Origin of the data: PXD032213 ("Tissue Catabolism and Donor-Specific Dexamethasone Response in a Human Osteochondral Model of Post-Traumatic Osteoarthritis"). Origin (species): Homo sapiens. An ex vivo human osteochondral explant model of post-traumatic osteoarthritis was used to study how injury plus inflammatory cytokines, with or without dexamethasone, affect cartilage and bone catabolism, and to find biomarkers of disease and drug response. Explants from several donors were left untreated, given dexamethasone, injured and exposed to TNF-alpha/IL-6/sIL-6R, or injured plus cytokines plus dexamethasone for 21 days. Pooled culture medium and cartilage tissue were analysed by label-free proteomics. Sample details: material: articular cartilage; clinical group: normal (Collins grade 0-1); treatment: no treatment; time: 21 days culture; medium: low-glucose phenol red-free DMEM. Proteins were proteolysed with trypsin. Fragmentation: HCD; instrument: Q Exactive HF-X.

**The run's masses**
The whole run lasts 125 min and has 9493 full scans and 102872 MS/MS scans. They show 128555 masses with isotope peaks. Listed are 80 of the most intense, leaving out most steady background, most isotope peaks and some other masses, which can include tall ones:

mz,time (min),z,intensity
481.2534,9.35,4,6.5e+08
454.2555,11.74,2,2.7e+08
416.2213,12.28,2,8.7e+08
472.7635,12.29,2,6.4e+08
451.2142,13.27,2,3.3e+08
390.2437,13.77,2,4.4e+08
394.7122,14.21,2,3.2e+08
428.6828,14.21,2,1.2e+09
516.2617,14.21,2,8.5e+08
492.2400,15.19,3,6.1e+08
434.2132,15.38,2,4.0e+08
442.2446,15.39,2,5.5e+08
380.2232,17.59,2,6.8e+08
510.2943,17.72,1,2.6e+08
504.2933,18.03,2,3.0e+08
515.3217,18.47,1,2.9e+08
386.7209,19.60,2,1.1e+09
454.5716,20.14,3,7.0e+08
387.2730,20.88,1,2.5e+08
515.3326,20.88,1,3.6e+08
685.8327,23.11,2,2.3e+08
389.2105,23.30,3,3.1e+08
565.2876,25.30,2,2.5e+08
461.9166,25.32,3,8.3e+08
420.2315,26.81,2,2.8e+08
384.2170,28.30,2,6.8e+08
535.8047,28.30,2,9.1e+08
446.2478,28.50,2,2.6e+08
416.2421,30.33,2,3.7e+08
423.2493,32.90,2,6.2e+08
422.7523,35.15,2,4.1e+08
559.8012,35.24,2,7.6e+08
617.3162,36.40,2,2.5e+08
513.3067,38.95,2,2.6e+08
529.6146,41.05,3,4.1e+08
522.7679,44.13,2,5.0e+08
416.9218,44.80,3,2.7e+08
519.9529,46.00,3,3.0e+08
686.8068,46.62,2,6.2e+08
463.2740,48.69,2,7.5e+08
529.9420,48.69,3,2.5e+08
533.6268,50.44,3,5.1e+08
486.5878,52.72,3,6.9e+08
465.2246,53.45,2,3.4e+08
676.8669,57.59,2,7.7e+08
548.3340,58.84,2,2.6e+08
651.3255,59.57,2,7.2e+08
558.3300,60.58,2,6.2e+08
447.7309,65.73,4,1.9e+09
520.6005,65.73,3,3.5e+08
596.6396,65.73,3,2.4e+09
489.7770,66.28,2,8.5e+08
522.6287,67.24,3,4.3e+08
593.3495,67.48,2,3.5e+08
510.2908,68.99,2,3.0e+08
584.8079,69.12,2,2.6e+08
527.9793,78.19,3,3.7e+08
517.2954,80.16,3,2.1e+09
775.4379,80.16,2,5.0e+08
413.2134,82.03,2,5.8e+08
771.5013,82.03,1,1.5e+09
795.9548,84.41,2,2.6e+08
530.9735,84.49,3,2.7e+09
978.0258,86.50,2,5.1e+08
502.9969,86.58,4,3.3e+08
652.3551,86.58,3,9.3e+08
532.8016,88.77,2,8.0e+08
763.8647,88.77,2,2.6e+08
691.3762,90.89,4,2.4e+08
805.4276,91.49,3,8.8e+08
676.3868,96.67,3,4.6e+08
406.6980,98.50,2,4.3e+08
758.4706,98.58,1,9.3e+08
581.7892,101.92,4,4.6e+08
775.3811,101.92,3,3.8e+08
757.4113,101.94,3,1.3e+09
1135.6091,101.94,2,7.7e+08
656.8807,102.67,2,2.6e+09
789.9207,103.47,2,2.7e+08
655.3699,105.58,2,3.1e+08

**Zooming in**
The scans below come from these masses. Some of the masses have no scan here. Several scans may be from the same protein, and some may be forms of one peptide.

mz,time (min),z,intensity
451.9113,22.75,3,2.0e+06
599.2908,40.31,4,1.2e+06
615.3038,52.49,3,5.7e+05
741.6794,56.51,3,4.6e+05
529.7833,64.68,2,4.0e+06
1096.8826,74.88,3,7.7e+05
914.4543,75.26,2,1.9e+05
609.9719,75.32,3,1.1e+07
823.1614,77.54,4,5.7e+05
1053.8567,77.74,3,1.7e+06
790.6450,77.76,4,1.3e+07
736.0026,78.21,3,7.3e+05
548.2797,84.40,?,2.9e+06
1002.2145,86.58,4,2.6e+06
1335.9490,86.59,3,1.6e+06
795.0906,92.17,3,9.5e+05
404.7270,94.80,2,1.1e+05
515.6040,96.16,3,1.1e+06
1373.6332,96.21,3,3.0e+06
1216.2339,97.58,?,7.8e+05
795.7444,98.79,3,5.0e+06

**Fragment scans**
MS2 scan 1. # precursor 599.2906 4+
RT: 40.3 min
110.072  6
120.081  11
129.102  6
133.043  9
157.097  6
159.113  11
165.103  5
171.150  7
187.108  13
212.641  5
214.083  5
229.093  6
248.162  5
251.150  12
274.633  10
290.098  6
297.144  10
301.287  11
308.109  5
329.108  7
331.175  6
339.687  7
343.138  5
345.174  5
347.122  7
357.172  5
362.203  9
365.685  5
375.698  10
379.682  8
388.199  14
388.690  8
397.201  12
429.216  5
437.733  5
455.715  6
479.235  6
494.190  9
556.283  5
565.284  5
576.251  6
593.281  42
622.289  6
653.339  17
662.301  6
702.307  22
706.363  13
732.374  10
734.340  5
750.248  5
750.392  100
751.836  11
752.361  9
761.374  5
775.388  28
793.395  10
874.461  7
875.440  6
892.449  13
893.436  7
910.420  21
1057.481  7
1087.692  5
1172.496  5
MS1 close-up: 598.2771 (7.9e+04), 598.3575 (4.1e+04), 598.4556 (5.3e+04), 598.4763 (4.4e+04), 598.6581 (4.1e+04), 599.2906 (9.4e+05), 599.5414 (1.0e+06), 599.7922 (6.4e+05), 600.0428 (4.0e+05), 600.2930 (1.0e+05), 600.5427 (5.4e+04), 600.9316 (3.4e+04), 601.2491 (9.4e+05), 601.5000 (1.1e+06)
Marked peaks: y2 248.162, y3 362.203, y5 556.283, y6 653.339, y7 750.392, y7++ 375.698, y8 910.420, y8++ 455.715, y9 1057.481, y10 1172.496, y13++ 702.307, y14++ 751.836, b2 251.150, b4 479.235, b5 593.281, b5++ 297.144, b6 706.363, b7 793.395, b7++ 397.201, b8 892.449, y1-H2O 129.102, y3-NH3 345.174, y7-H2O 732.374, b5-NH3 576.251, b7-H2O 775.388, b7-H2O++ 388.199, b7-NH3++ 388.690, b8-H2O 874.461, b8-NH3 875.440, b8-H2O++ 437.733, b14-NH3++ 734.340, a5 565.284, internal VG 157.097, internal SV-CO 159.113, internal SV 187.108, internal NN 229.093, internal SSD 290.098, internal FC(+57.02) 308.109, internal NNN 343.138, internal GSSD 347.122, H immonium 110.072, F immonium 120.081, C(cam) immonium 133.043
ID: LHNNNISVVGSSDFC(+57.02)PPGHNTK
Estimated confidence: confident
Source protein: Decorin (DCN, P07585)

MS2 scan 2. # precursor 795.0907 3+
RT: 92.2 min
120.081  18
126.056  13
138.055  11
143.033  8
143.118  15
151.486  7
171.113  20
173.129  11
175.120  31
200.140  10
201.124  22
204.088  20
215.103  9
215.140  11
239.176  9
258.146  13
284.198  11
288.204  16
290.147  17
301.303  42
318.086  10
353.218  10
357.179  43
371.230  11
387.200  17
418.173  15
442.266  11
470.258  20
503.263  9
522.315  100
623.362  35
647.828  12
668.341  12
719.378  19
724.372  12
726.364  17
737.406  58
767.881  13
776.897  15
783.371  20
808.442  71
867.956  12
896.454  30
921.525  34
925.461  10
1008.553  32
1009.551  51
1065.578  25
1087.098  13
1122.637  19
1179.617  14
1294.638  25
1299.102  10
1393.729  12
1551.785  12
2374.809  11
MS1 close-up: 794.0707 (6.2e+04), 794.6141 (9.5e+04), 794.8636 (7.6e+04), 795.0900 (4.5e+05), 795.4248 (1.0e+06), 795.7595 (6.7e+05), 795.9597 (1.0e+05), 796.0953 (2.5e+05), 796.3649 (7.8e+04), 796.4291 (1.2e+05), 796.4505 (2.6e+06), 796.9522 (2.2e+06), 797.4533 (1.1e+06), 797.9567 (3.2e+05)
Marked peaks: y1 175.120, y2 288.204, y4 522.315, y5 623.362, y6 737.406, y7 808.442, y8 921.525, y9 1008.553, y10 1065.578, y11 1179.617, y12 1294.638, y12++ 647.828, y13 1393.729, y15 1551.785, b2 171.113, b3 284.198, b4 371.230, b7 719.378, y14-NH3++ 724.372, y15-NH3++ 767.881, b4-H2O 353.218, a2 143.118, internal LS-CO 173.129, internal LS 201.124, internal VD 215.103, internal GLS 258.146, F immonium 120.081
ID: LGLSFNSISAVDNGSLANTPHLR
Estimated confidence: confident
Source protein: Decorin (DCN, P07585)

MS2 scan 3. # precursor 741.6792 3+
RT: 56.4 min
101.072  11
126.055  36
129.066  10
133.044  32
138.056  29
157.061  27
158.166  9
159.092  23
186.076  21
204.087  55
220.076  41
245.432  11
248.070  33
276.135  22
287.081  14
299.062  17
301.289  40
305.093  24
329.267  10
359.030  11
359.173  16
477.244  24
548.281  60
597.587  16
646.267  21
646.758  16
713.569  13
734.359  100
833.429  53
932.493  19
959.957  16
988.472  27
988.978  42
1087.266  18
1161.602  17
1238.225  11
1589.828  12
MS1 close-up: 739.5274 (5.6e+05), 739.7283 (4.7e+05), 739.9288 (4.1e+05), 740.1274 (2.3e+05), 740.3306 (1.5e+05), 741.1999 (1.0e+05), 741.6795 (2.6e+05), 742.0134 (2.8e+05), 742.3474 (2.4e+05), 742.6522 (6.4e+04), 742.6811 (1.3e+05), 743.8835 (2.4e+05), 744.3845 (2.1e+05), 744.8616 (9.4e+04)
Marked peaks: y4 477.244, y5 548.281, y6 734.359, y7 833.429, y8 932.493, y10 1161.602, y16++ 959.957, y17++ 988.472, b2 248.070, b3 305.093, b11++ 646.267, y3-NH3 359.173, b3-H2O 287.081, a1 133.044, a2 220.076, Q immonium 101.072, W immonium 159.092, y17++ isotope 988.978
ID: C(+57.02)SGPVC(+57.02)THYTQVVWATSNR
Estimated confidence: fairly confident
Source protein: Cysteine-rich secretory protein LCCL domain-containing 1 (CRISPLD1, Q9H336)

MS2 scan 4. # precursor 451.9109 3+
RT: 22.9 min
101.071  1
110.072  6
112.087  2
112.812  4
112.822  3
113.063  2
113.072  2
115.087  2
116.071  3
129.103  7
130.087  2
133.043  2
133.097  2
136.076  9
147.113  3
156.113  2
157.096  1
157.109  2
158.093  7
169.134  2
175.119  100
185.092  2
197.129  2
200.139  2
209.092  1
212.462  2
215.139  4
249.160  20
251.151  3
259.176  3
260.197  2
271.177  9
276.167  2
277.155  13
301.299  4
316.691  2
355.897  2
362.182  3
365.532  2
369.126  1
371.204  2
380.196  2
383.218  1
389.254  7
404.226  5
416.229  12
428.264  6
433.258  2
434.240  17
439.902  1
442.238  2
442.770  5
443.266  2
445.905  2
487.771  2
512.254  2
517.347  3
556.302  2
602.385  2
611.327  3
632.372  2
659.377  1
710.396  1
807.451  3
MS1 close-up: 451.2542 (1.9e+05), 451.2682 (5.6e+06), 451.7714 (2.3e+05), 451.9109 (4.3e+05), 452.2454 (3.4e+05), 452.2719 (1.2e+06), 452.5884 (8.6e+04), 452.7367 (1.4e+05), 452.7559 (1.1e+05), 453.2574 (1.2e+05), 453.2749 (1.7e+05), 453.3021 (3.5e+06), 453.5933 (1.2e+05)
Marked peaks: y1 175.119, y2 276.167, y3 389.254, y4 517.347, y4++ 259.176, y5 632.372, y5++ 316.691, y8++ 487.771, y9++ 556.302, y9+++ 371.204, b3 380.196, y1-H2O 157.109, y1-NH3 158.093, b3-H2O 362.182, a2 215.139, precursor-H2O+++ 445.905, internal LH 251.151, H immonium 110.072, R-NH3 immonium 112.087
ID: ELHLDNN(+0.98)KLTR
Estimated confidence: fairly confident
Source protein: Decorin (DCN, P07585)

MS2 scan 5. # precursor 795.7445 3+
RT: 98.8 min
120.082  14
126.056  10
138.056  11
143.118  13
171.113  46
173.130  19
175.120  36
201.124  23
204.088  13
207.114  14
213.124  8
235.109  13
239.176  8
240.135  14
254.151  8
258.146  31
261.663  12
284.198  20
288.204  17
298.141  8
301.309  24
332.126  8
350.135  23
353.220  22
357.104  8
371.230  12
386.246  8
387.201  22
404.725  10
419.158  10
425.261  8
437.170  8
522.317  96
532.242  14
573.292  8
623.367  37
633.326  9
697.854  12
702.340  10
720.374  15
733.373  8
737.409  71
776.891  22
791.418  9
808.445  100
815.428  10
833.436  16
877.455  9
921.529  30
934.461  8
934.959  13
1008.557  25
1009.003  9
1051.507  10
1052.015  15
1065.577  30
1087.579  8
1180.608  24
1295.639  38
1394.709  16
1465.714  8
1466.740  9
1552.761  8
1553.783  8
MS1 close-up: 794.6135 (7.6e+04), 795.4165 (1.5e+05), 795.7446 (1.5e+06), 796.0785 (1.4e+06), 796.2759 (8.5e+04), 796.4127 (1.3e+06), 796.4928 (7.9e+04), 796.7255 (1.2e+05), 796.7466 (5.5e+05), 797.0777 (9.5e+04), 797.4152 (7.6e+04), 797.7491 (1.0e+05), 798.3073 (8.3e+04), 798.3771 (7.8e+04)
Against scan 2, the neutral mass is about 1.96 Da heavier. Shared peaks include that scan's y2, y4, y5, y6, y7, y8, y9 and y10.
Marked peaks: y1 175.120, y2 288.204, y3 425.261, y4 522.317, y4++ 261.663, y5 623.367, y6 737.409, y7 808.445, y7++ 404.725, y8 921.529, y9 1008.557, y10 1065.577, y11 1180.608, y12 1295.639, y13 1394.709, y13++ 697.854, y14++ 733.373, y15 1552.761, y15++ 776.891, y18++ 934.461, y20++ 1051.507, b2 171.113, b3 284.198, b4 371.230, b6 633.326, b8 833.436, y6-NH3 720.374, y7-NH3 791.418, b4-H2O 353.220, b7-H2O 702.340, b8-H2O 815.428, a2 143.118, internal LS-CO 173.130, internal LS 201.124, internal SF-CO 207.114, internal SF 235.109, internal GLS-H2O 240.135, internal GLS 258.146, internal SFN(+0.98)-H2O 332.126, internal SFN(+0.98) 350.135, internal SFN(+0.98)S 437.170, F immonium 120.082, y18++ isotope 934.959, y20++ isotope 1052.015
ID: LGLSFN(+0.98)SISAVDN(+0.98)GSLANTPHLR
Estimated confidence: confident
Source protein: Decorin (DCN, P07585)

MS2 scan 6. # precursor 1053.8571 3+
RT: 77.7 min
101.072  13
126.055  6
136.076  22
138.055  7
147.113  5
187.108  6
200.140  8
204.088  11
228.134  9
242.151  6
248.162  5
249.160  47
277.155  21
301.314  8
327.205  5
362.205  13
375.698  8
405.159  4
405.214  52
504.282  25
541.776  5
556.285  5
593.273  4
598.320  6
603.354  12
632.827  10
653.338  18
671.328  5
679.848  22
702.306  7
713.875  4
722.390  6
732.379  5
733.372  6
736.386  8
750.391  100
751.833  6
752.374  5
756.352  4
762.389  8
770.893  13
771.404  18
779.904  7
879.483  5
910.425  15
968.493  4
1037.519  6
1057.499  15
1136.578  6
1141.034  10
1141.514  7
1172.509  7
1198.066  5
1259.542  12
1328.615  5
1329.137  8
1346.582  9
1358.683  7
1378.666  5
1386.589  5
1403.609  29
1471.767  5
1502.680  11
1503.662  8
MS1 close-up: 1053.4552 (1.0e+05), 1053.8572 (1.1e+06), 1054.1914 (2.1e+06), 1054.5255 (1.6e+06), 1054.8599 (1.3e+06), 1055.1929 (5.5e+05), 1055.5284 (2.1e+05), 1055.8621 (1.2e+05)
Relative to scan 1, this peptide measures about 765.42 Da heavier. Recurring here: that scan's y6, y7, y7++, y8, y9, y10, y13++ and y14++. Shifted by that mass, divided by the ion's charge: that scan's b5 to 1358.683 (b11 here), b5++ to 679.848 (b11++ here), b6 to 1471.767 (b12 here), b7++ to 779.904 (b13++ here).
Marked peaks: y1 147.113, y2 248.162, y3 362.205, y5 556.285, y6 653.338, y7 750.391, y7++ 375.698, y8 910.425, y9 1057.499, y10 1172.509, y11 1259.542, y12 1346.582, y13 1403.609, y13++ 702.306, y14 1502.680, y14++ 751.833, y21++ 1141.034, y24++ 1328.615, b2 277.155, b3 405.214, b4 504.282, b5 603.354, b7 879.483, b11 1358.683, b11++ 679.848, b12 1471.767, b12++ 736.386, b13++ 779.904, y7-H2O 732.379, y7-NH3 733.372, y13-NH3 1386.589, b11-NH3++ 671.328, b13-H2O++ 770.893, b13-NH3++ 771.404, a2 249.160, internal SV 187.108, internal QV-CO 200.140, internal QV 228.134, internal IQ 242.151, internal QVV 327.205, internal FC(+57.02)P 405.159, Q immonium 101.072, Y immonium 136.076
ID: YIQVVYLHNNNISVVGSSDFC(+57.02)PPGHNTK
Estimated confidence: confident
Source protein: Decorin (DCN, P07585)

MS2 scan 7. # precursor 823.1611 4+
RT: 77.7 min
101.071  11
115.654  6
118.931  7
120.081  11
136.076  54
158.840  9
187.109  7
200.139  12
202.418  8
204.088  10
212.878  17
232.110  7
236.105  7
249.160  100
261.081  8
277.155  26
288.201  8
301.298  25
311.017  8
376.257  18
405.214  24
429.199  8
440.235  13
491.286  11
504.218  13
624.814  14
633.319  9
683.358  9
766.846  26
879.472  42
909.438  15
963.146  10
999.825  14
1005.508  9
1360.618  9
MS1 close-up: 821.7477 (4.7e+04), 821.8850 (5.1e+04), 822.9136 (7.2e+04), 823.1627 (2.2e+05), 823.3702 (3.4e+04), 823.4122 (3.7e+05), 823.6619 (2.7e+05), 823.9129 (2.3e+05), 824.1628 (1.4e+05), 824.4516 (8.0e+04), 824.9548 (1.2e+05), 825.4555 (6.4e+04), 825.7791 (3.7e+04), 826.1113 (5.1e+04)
Marked peaks: y3 376.257, y4 491.286, y8 879.472, y8++ 440.235, y14++ 766.846, y17++ 909.438, b2 277.155, b3 405.214, a2 249.160, internal SV 187.109, internal PPGHN(+0.98) 504.218, Q immonium 101.071, F immonium 120.081, Y immonium 136.076
ID: YIQVVYLHNNNISVVGSSDFC(+57.02)PPGHN(+0.98)TKK as its M+1 isotope
Estimated confidence: doubtful
Other contenders: YIQVVYLHN(+0.98)NNISVVGSSDFC(+57.02)PPGHN(+0.98)TKK (doubtful); YIQVVYLHNN(+0.98)NISVVGSSDFC(+57.02)PPGHN(+0.98)TKK (doubtful); YIQVVYLHNNN(+0.98)ISVVGSSDFC(+57.02)PPGHN(+0.98)TKK (doubtful)
Source protein: Decorin (DCN, P07585)

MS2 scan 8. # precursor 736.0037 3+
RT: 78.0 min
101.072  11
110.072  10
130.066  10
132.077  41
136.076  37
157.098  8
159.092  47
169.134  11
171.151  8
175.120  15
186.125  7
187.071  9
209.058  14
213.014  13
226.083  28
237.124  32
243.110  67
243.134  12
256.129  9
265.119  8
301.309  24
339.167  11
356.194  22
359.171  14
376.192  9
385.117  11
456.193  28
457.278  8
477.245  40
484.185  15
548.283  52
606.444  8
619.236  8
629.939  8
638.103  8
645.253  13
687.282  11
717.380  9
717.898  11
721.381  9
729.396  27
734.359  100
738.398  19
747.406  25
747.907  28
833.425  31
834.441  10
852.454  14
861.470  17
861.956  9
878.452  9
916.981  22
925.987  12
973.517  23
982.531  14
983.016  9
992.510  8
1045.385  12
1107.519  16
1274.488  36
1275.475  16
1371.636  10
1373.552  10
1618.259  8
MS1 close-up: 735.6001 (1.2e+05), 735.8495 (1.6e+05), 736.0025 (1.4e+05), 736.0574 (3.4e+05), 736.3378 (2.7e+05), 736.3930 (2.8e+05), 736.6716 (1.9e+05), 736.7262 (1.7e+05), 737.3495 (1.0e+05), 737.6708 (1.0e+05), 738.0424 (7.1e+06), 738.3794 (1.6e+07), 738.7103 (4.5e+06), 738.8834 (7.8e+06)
Compared with scan 3, this peptide measures about 17.03 Da lighter. Shared peaks include scan 3's y4, y5, y6 and y7.
Marked peaks: y1 175.120, y3 376.192, y4 477.245, y5 548.283, y6 734.359, y7 833.425, b4 385.117, b5 484.185, b9 1045.385, b11 1274.488, b12 1373.552, b12++ 687.282, y3-NH3 359.171, a5 456.193, Q immonium 101.072, H immonium 110.072, Y immonium 136.076, W immonium 159.092
ID: C(+39.99)SGPVC(+57.02)THYTQVVWATSNR
Estimated confidence: leaning
Source protein: Cysteine-rich secretory protein LCCL domain-containing 1 (CRISPLD1, Q9H336), if the peptide is right

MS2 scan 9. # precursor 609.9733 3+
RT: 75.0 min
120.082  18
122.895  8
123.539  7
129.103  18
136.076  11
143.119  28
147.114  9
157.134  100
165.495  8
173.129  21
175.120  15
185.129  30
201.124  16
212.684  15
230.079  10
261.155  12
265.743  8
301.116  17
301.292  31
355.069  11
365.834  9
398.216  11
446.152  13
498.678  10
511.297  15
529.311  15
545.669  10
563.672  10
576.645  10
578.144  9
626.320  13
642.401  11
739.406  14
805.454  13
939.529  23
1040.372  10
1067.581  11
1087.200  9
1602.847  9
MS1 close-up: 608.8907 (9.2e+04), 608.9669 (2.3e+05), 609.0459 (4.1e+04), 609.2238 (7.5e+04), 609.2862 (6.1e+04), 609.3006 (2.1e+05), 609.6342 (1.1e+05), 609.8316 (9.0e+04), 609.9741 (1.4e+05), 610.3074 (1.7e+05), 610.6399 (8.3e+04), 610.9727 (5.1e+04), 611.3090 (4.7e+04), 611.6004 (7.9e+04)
Marked peaks: y1 147.114, y2 261.155, y3 398.216, y4 511.297, y5 626.320, y6 739.406, y8 939.529, y9 1067.581, b2 185.129, y1-H2O 129.103, a2 157.134, internal TDND 446.152
ID: AITDNDMQSILDLHNK
Estimated confidence: confident
Source protein: Cysteine-rich secretory protein LCCL domain-containing 1 (CRISPLD1, Q9H336)

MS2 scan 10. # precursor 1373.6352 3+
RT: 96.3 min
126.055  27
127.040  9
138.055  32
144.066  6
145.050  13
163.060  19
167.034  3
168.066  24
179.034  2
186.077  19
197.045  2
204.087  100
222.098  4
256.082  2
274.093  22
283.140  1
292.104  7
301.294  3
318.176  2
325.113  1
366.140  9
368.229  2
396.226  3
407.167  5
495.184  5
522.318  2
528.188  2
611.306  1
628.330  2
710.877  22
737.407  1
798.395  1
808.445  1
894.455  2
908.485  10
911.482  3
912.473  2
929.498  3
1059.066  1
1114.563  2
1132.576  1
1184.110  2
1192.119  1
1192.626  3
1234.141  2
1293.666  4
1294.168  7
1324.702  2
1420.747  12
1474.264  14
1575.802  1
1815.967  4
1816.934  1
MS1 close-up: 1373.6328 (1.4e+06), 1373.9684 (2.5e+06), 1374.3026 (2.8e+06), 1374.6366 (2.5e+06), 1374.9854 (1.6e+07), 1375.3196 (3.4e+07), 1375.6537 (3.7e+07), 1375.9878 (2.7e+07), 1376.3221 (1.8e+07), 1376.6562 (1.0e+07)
Marked peaks: no ion series assigned
ID: no peptide assigned

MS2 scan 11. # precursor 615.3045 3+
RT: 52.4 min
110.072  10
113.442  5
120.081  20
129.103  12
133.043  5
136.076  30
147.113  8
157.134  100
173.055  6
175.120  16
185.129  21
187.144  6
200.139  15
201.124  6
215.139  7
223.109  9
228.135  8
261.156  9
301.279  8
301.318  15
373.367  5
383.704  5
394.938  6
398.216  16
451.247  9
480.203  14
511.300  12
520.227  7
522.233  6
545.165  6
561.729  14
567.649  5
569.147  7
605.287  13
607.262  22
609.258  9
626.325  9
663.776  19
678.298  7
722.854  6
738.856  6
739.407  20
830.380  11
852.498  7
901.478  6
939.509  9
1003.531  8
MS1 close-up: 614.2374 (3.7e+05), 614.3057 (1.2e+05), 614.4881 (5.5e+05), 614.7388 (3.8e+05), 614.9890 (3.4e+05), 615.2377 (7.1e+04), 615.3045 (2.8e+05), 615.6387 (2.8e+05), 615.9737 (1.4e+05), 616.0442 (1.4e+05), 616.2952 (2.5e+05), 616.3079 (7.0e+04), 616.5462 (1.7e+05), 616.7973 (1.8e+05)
Compared with scan 9, the neutral mass is about 15.99 Da heavier. The peaks in common include scan 9's b2, y1, y2, y3, y4, y5 and y6.
Marked peaks: y1 147.113, y2 261.156, y3 398.216, y4 511.300, y5 626.325, y6 739.407, y7 852.498, y14++ 830.380, b2 185.129, y1-H2O 129.103, a2 157.134, H immonium 110.072
ID: AITDNDM(+15.99)QSILDLHNK
Estimated confidence: confident
Source protein: Cysteine-rich secretory protein LCCL domain-containing 1 (CRISPLD1, Q9H336)

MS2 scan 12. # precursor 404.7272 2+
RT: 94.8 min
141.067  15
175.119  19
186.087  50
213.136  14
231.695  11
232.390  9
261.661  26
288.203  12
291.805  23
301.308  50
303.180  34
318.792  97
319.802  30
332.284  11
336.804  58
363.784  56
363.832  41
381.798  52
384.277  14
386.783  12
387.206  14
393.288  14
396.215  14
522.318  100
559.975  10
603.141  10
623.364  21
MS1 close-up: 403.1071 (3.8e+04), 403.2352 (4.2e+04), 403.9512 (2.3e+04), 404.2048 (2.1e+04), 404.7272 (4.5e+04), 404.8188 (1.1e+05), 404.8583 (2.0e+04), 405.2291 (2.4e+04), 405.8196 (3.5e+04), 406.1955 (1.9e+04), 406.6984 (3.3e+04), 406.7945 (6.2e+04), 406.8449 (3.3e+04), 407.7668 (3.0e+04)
Compared with scan 2, the neutral mass is about 1574.81 Da lighter. Shared peaks include that scan's y1, y2, y4 and y5.
Marked peaks: y1 175.119, y2 288.203, y4 522.318, y4++ 261.661, y5 623.364, b2 186.087, y5-H2O++ 303.180, precursor-NH3++ 396.215
ID: ANTPHLR
Estimated confidence: fairly confident
Source protein: Decorin (DCN, P07585)

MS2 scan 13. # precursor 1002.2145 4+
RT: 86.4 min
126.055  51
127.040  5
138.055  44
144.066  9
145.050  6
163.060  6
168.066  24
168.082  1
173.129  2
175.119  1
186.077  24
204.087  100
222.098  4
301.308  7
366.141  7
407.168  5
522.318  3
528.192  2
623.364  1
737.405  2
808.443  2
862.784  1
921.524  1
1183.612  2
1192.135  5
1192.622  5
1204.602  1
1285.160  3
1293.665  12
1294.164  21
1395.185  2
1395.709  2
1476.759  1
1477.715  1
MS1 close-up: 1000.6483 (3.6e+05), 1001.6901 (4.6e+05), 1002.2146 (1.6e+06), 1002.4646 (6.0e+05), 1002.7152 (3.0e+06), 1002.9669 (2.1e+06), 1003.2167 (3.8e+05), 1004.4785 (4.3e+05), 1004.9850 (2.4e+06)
Marked peaks: y1 175.119, y4 522.318, y5 623.364, y6 737.405, y7 808.443, y8 921.524, HexNAc fragment oxonium 138.055, HexNAc fragment oxonium 144.066, HexNAc-2H2O oxonium 168.066, HexNAc-H2O oxonium 186.077, HexNAc oxonium 204.087, HexHexNAc oxonium 366.141, Hex2HexNAc oxonium 528.192, Y1+++ 862.784, Y0++ 1192.135, Y1++ 1293.665, Y2++ 1395.185, Y1++ isotope 1294.164
ID: LGLSFNSISAVDN(+1622.58)GSLANTPHLR
Estimated confidence: fairly confident
Source protein: Decorin (DCN, P07585)

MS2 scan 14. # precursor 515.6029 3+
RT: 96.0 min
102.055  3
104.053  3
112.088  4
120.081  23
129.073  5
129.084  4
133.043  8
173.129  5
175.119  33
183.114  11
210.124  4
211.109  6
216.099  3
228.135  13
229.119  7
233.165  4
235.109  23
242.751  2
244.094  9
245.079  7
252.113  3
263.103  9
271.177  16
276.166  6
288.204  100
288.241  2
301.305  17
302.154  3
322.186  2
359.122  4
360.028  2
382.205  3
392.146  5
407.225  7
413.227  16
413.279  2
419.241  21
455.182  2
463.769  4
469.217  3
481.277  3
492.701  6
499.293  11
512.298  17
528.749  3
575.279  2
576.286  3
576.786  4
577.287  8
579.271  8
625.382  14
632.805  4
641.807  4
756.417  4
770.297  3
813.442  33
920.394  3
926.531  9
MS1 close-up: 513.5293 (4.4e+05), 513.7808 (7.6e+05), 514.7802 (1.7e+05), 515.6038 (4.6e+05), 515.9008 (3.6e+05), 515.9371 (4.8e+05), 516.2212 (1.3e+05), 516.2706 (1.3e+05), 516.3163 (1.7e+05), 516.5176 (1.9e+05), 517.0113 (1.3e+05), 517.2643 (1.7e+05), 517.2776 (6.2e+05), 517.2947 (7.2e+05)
Marked peaks: y1 175.119, y2 276.166, y3 413.227, y4 512.298, y5 625.382, y6 756.417, y7 813.442, y7++ 407.225, y8 926.531, y8++ 463.769, b2 228.135, b2-H2O 210.124, b2-NH3 211.109, b4-NH3 455.182, internal LGM 302.154, internal NED 359.122, internal EDF 392.146, E immonium 102.055, M immonium 104.053, R-NH3 immonium 112.088, F immonium 120.081
ID: LNEDFLGMLVHTR
Estimated confidence: confident
Source protein: Fin bud initiation factor homolog (FIBIN, Q8TAL6)

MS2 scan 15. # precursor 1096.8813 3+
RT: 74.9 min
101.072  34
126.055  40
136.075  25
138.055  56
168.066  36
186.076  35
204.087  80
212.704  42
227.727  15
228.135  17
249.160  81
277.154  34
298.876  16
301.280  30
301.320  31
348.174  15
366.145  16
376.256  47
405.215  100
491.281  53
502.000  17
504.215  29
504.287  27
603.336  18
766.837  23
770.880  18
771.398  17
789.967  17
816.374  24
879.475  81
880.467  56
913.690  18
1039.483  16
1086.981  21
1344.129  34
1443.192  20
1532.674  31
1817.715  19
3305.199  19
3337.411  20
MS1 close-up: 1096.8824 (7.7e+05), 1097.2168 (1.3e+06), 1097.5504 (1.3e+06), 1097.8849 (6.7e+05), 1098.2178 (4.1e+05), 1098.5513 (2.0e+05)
Relative to scan 6, this peptide measures about 129.07 Da heavier. The peaks in common include scan 6's b2, b3 and b4. Shifted by that mass, divided by the ion's charge: that scan's y3 to 491.281 (y4 here), y7 to 879.475 (y8 here), y8 to 1039.483 (y9 here), y13 to 1532.674 (y14 here), y13++ to 766.837 (y14++ here).
Marked peaks: y3 376.256, y4 491.281, y8 879.475, y9 1039.483, y14 1532.674, y14++ 766.837, y15++ 816.374, b2 277.154, b3 405.215, b4 504.287, b13-NH3++ 771.398, a2 249.160, internal QV 228.135, Q immonium 101.072, Y immonium 136.075
ID: YIQVVYLHNNNISVVGSSDFC(+57.02)PPGHN(+0.98)TKK
Estimated confidence: fairly confident
Source protein: Decorin (DCN, P07585)

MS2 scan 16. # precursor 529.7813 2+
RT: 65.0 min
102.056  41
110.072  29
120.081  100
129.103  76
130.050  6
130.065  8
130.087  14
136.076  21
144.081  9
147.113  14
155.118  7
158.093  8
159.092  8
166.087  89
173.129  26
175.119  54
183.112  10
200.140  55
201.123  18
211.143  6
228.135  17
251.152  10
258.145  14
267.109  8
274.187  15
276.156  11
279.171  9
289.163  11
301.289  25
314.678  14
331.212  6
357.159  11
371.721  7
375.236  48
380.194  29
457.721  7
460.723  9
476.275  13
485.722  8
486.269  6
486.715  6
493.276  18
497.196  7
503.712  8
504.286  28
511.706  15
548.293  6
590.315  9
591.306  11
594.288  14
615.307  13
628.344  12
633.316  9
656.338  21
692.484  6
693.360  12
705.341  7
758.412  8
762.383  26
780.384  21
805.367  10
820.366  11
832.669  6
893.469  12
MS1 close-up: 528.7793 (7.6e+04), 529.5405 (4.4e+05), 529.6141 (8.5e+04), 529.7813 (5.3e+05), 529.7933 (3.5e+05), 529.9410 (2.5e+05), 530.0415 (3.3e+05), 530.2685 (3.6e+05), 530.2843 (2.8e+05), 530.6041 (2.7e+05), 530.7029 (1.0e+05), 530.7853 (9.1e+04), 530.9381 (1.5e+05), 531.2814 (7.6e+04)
Marked peaks: y1 166.087, y2 279.171, b2 200.140, b6 594.288, b7 693.360, b8 780.384, b9 893.469, y5-H2O 504.286, b2-NH3 183.112, b8-H2O 762.383, F immonium 120.081, Y immonium 136.076
ID: KASYSGVSLF
Estimated confidence: confident
Source protein: Decorin (DCN, P07585)

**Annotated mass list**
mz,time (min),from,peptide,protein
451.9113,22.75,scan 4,ELHLDNN(+0.98)KLTR,DCN
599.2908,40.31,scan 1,LHNNNISVVGSSDFC(+57.02)PPGHNTK,DCN
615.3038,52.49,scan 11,AITDNDM(+15.99)QSILDLHNK,CRISPLD1
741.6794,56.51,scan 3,C(+57.02)SGPVC(+57.02)THYTQVVWATSNR,CRISPLD1
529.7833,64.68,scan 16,KASYSGVSLF,DCN
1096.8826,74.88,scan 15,YIQVVYLHNNNISVVGSSDFC(+57.02)PPGHN(+0.98)TKK,DCN
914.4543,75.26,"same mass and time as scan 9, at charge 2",AITDNDMQSILDLHNK,CRISPLD1
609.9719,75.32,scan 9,AITDNDMQSILDLHNK,CRISPLD1
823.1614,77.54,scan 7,YIQVVYLHNNNISVVGSSDFC(+57.02)PPGHN(+0.98)TKK as its M+1 isotope (modification uncertain),DCN
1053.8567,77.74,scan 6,YIQVVYLHNNNISVVGSSDFC(+57.02)PPGHNTK,DCN
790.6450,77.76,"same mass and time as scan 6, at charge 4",YIQVVYLHNNNISVVGSSDFC(+57.02)PPGHNTK,DCN
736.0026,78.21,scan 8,C(+39.99)SGPVC(+57.02)THYTQVVWATSNR (uncertain),"CRISPLD1, if the peptide is right"
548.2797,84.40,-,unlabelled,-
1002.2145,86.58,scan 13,LGLSFNSISAVDN(+1622.58)GSLANTPHLR,DCN
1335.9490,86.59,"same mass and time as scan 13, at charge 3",LGLSFNSISAVDN(+1622.58)GSLANTPHLR,DCN
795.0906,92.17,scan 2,LGLSFNSISAVDNGSLANTPHLR,DCN
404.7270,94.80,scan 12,ANTPHLR,DCN
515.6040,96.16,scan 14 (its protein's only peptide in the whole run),LNEDFLGMLVHTR,FIBIN (rests on one peptide)
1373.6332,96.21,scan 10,unlabelled,-
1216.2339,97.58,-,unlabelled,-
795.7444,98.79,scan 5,LGLSFN(+0.98)SISAVDN(+0.98)GSLANTPHLR,DCN

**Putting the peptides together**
- Scans 1, 2, 4, 5, 6, 7, 12, 13, 15 and 16: 7 peptides of Decorin (DCN, P07585). These scans cover residues 250-283 and 293-330 of its 359 residues.
- Scans 3, 9 and 11: 2 peptides of Cysteine-rich secretory protein LCCL domain-containing 1 (CRISPLD1, Q9H336). These scans cover residues 56-71 and 160-178 of its 500 residues. Scan 8 may belong here too.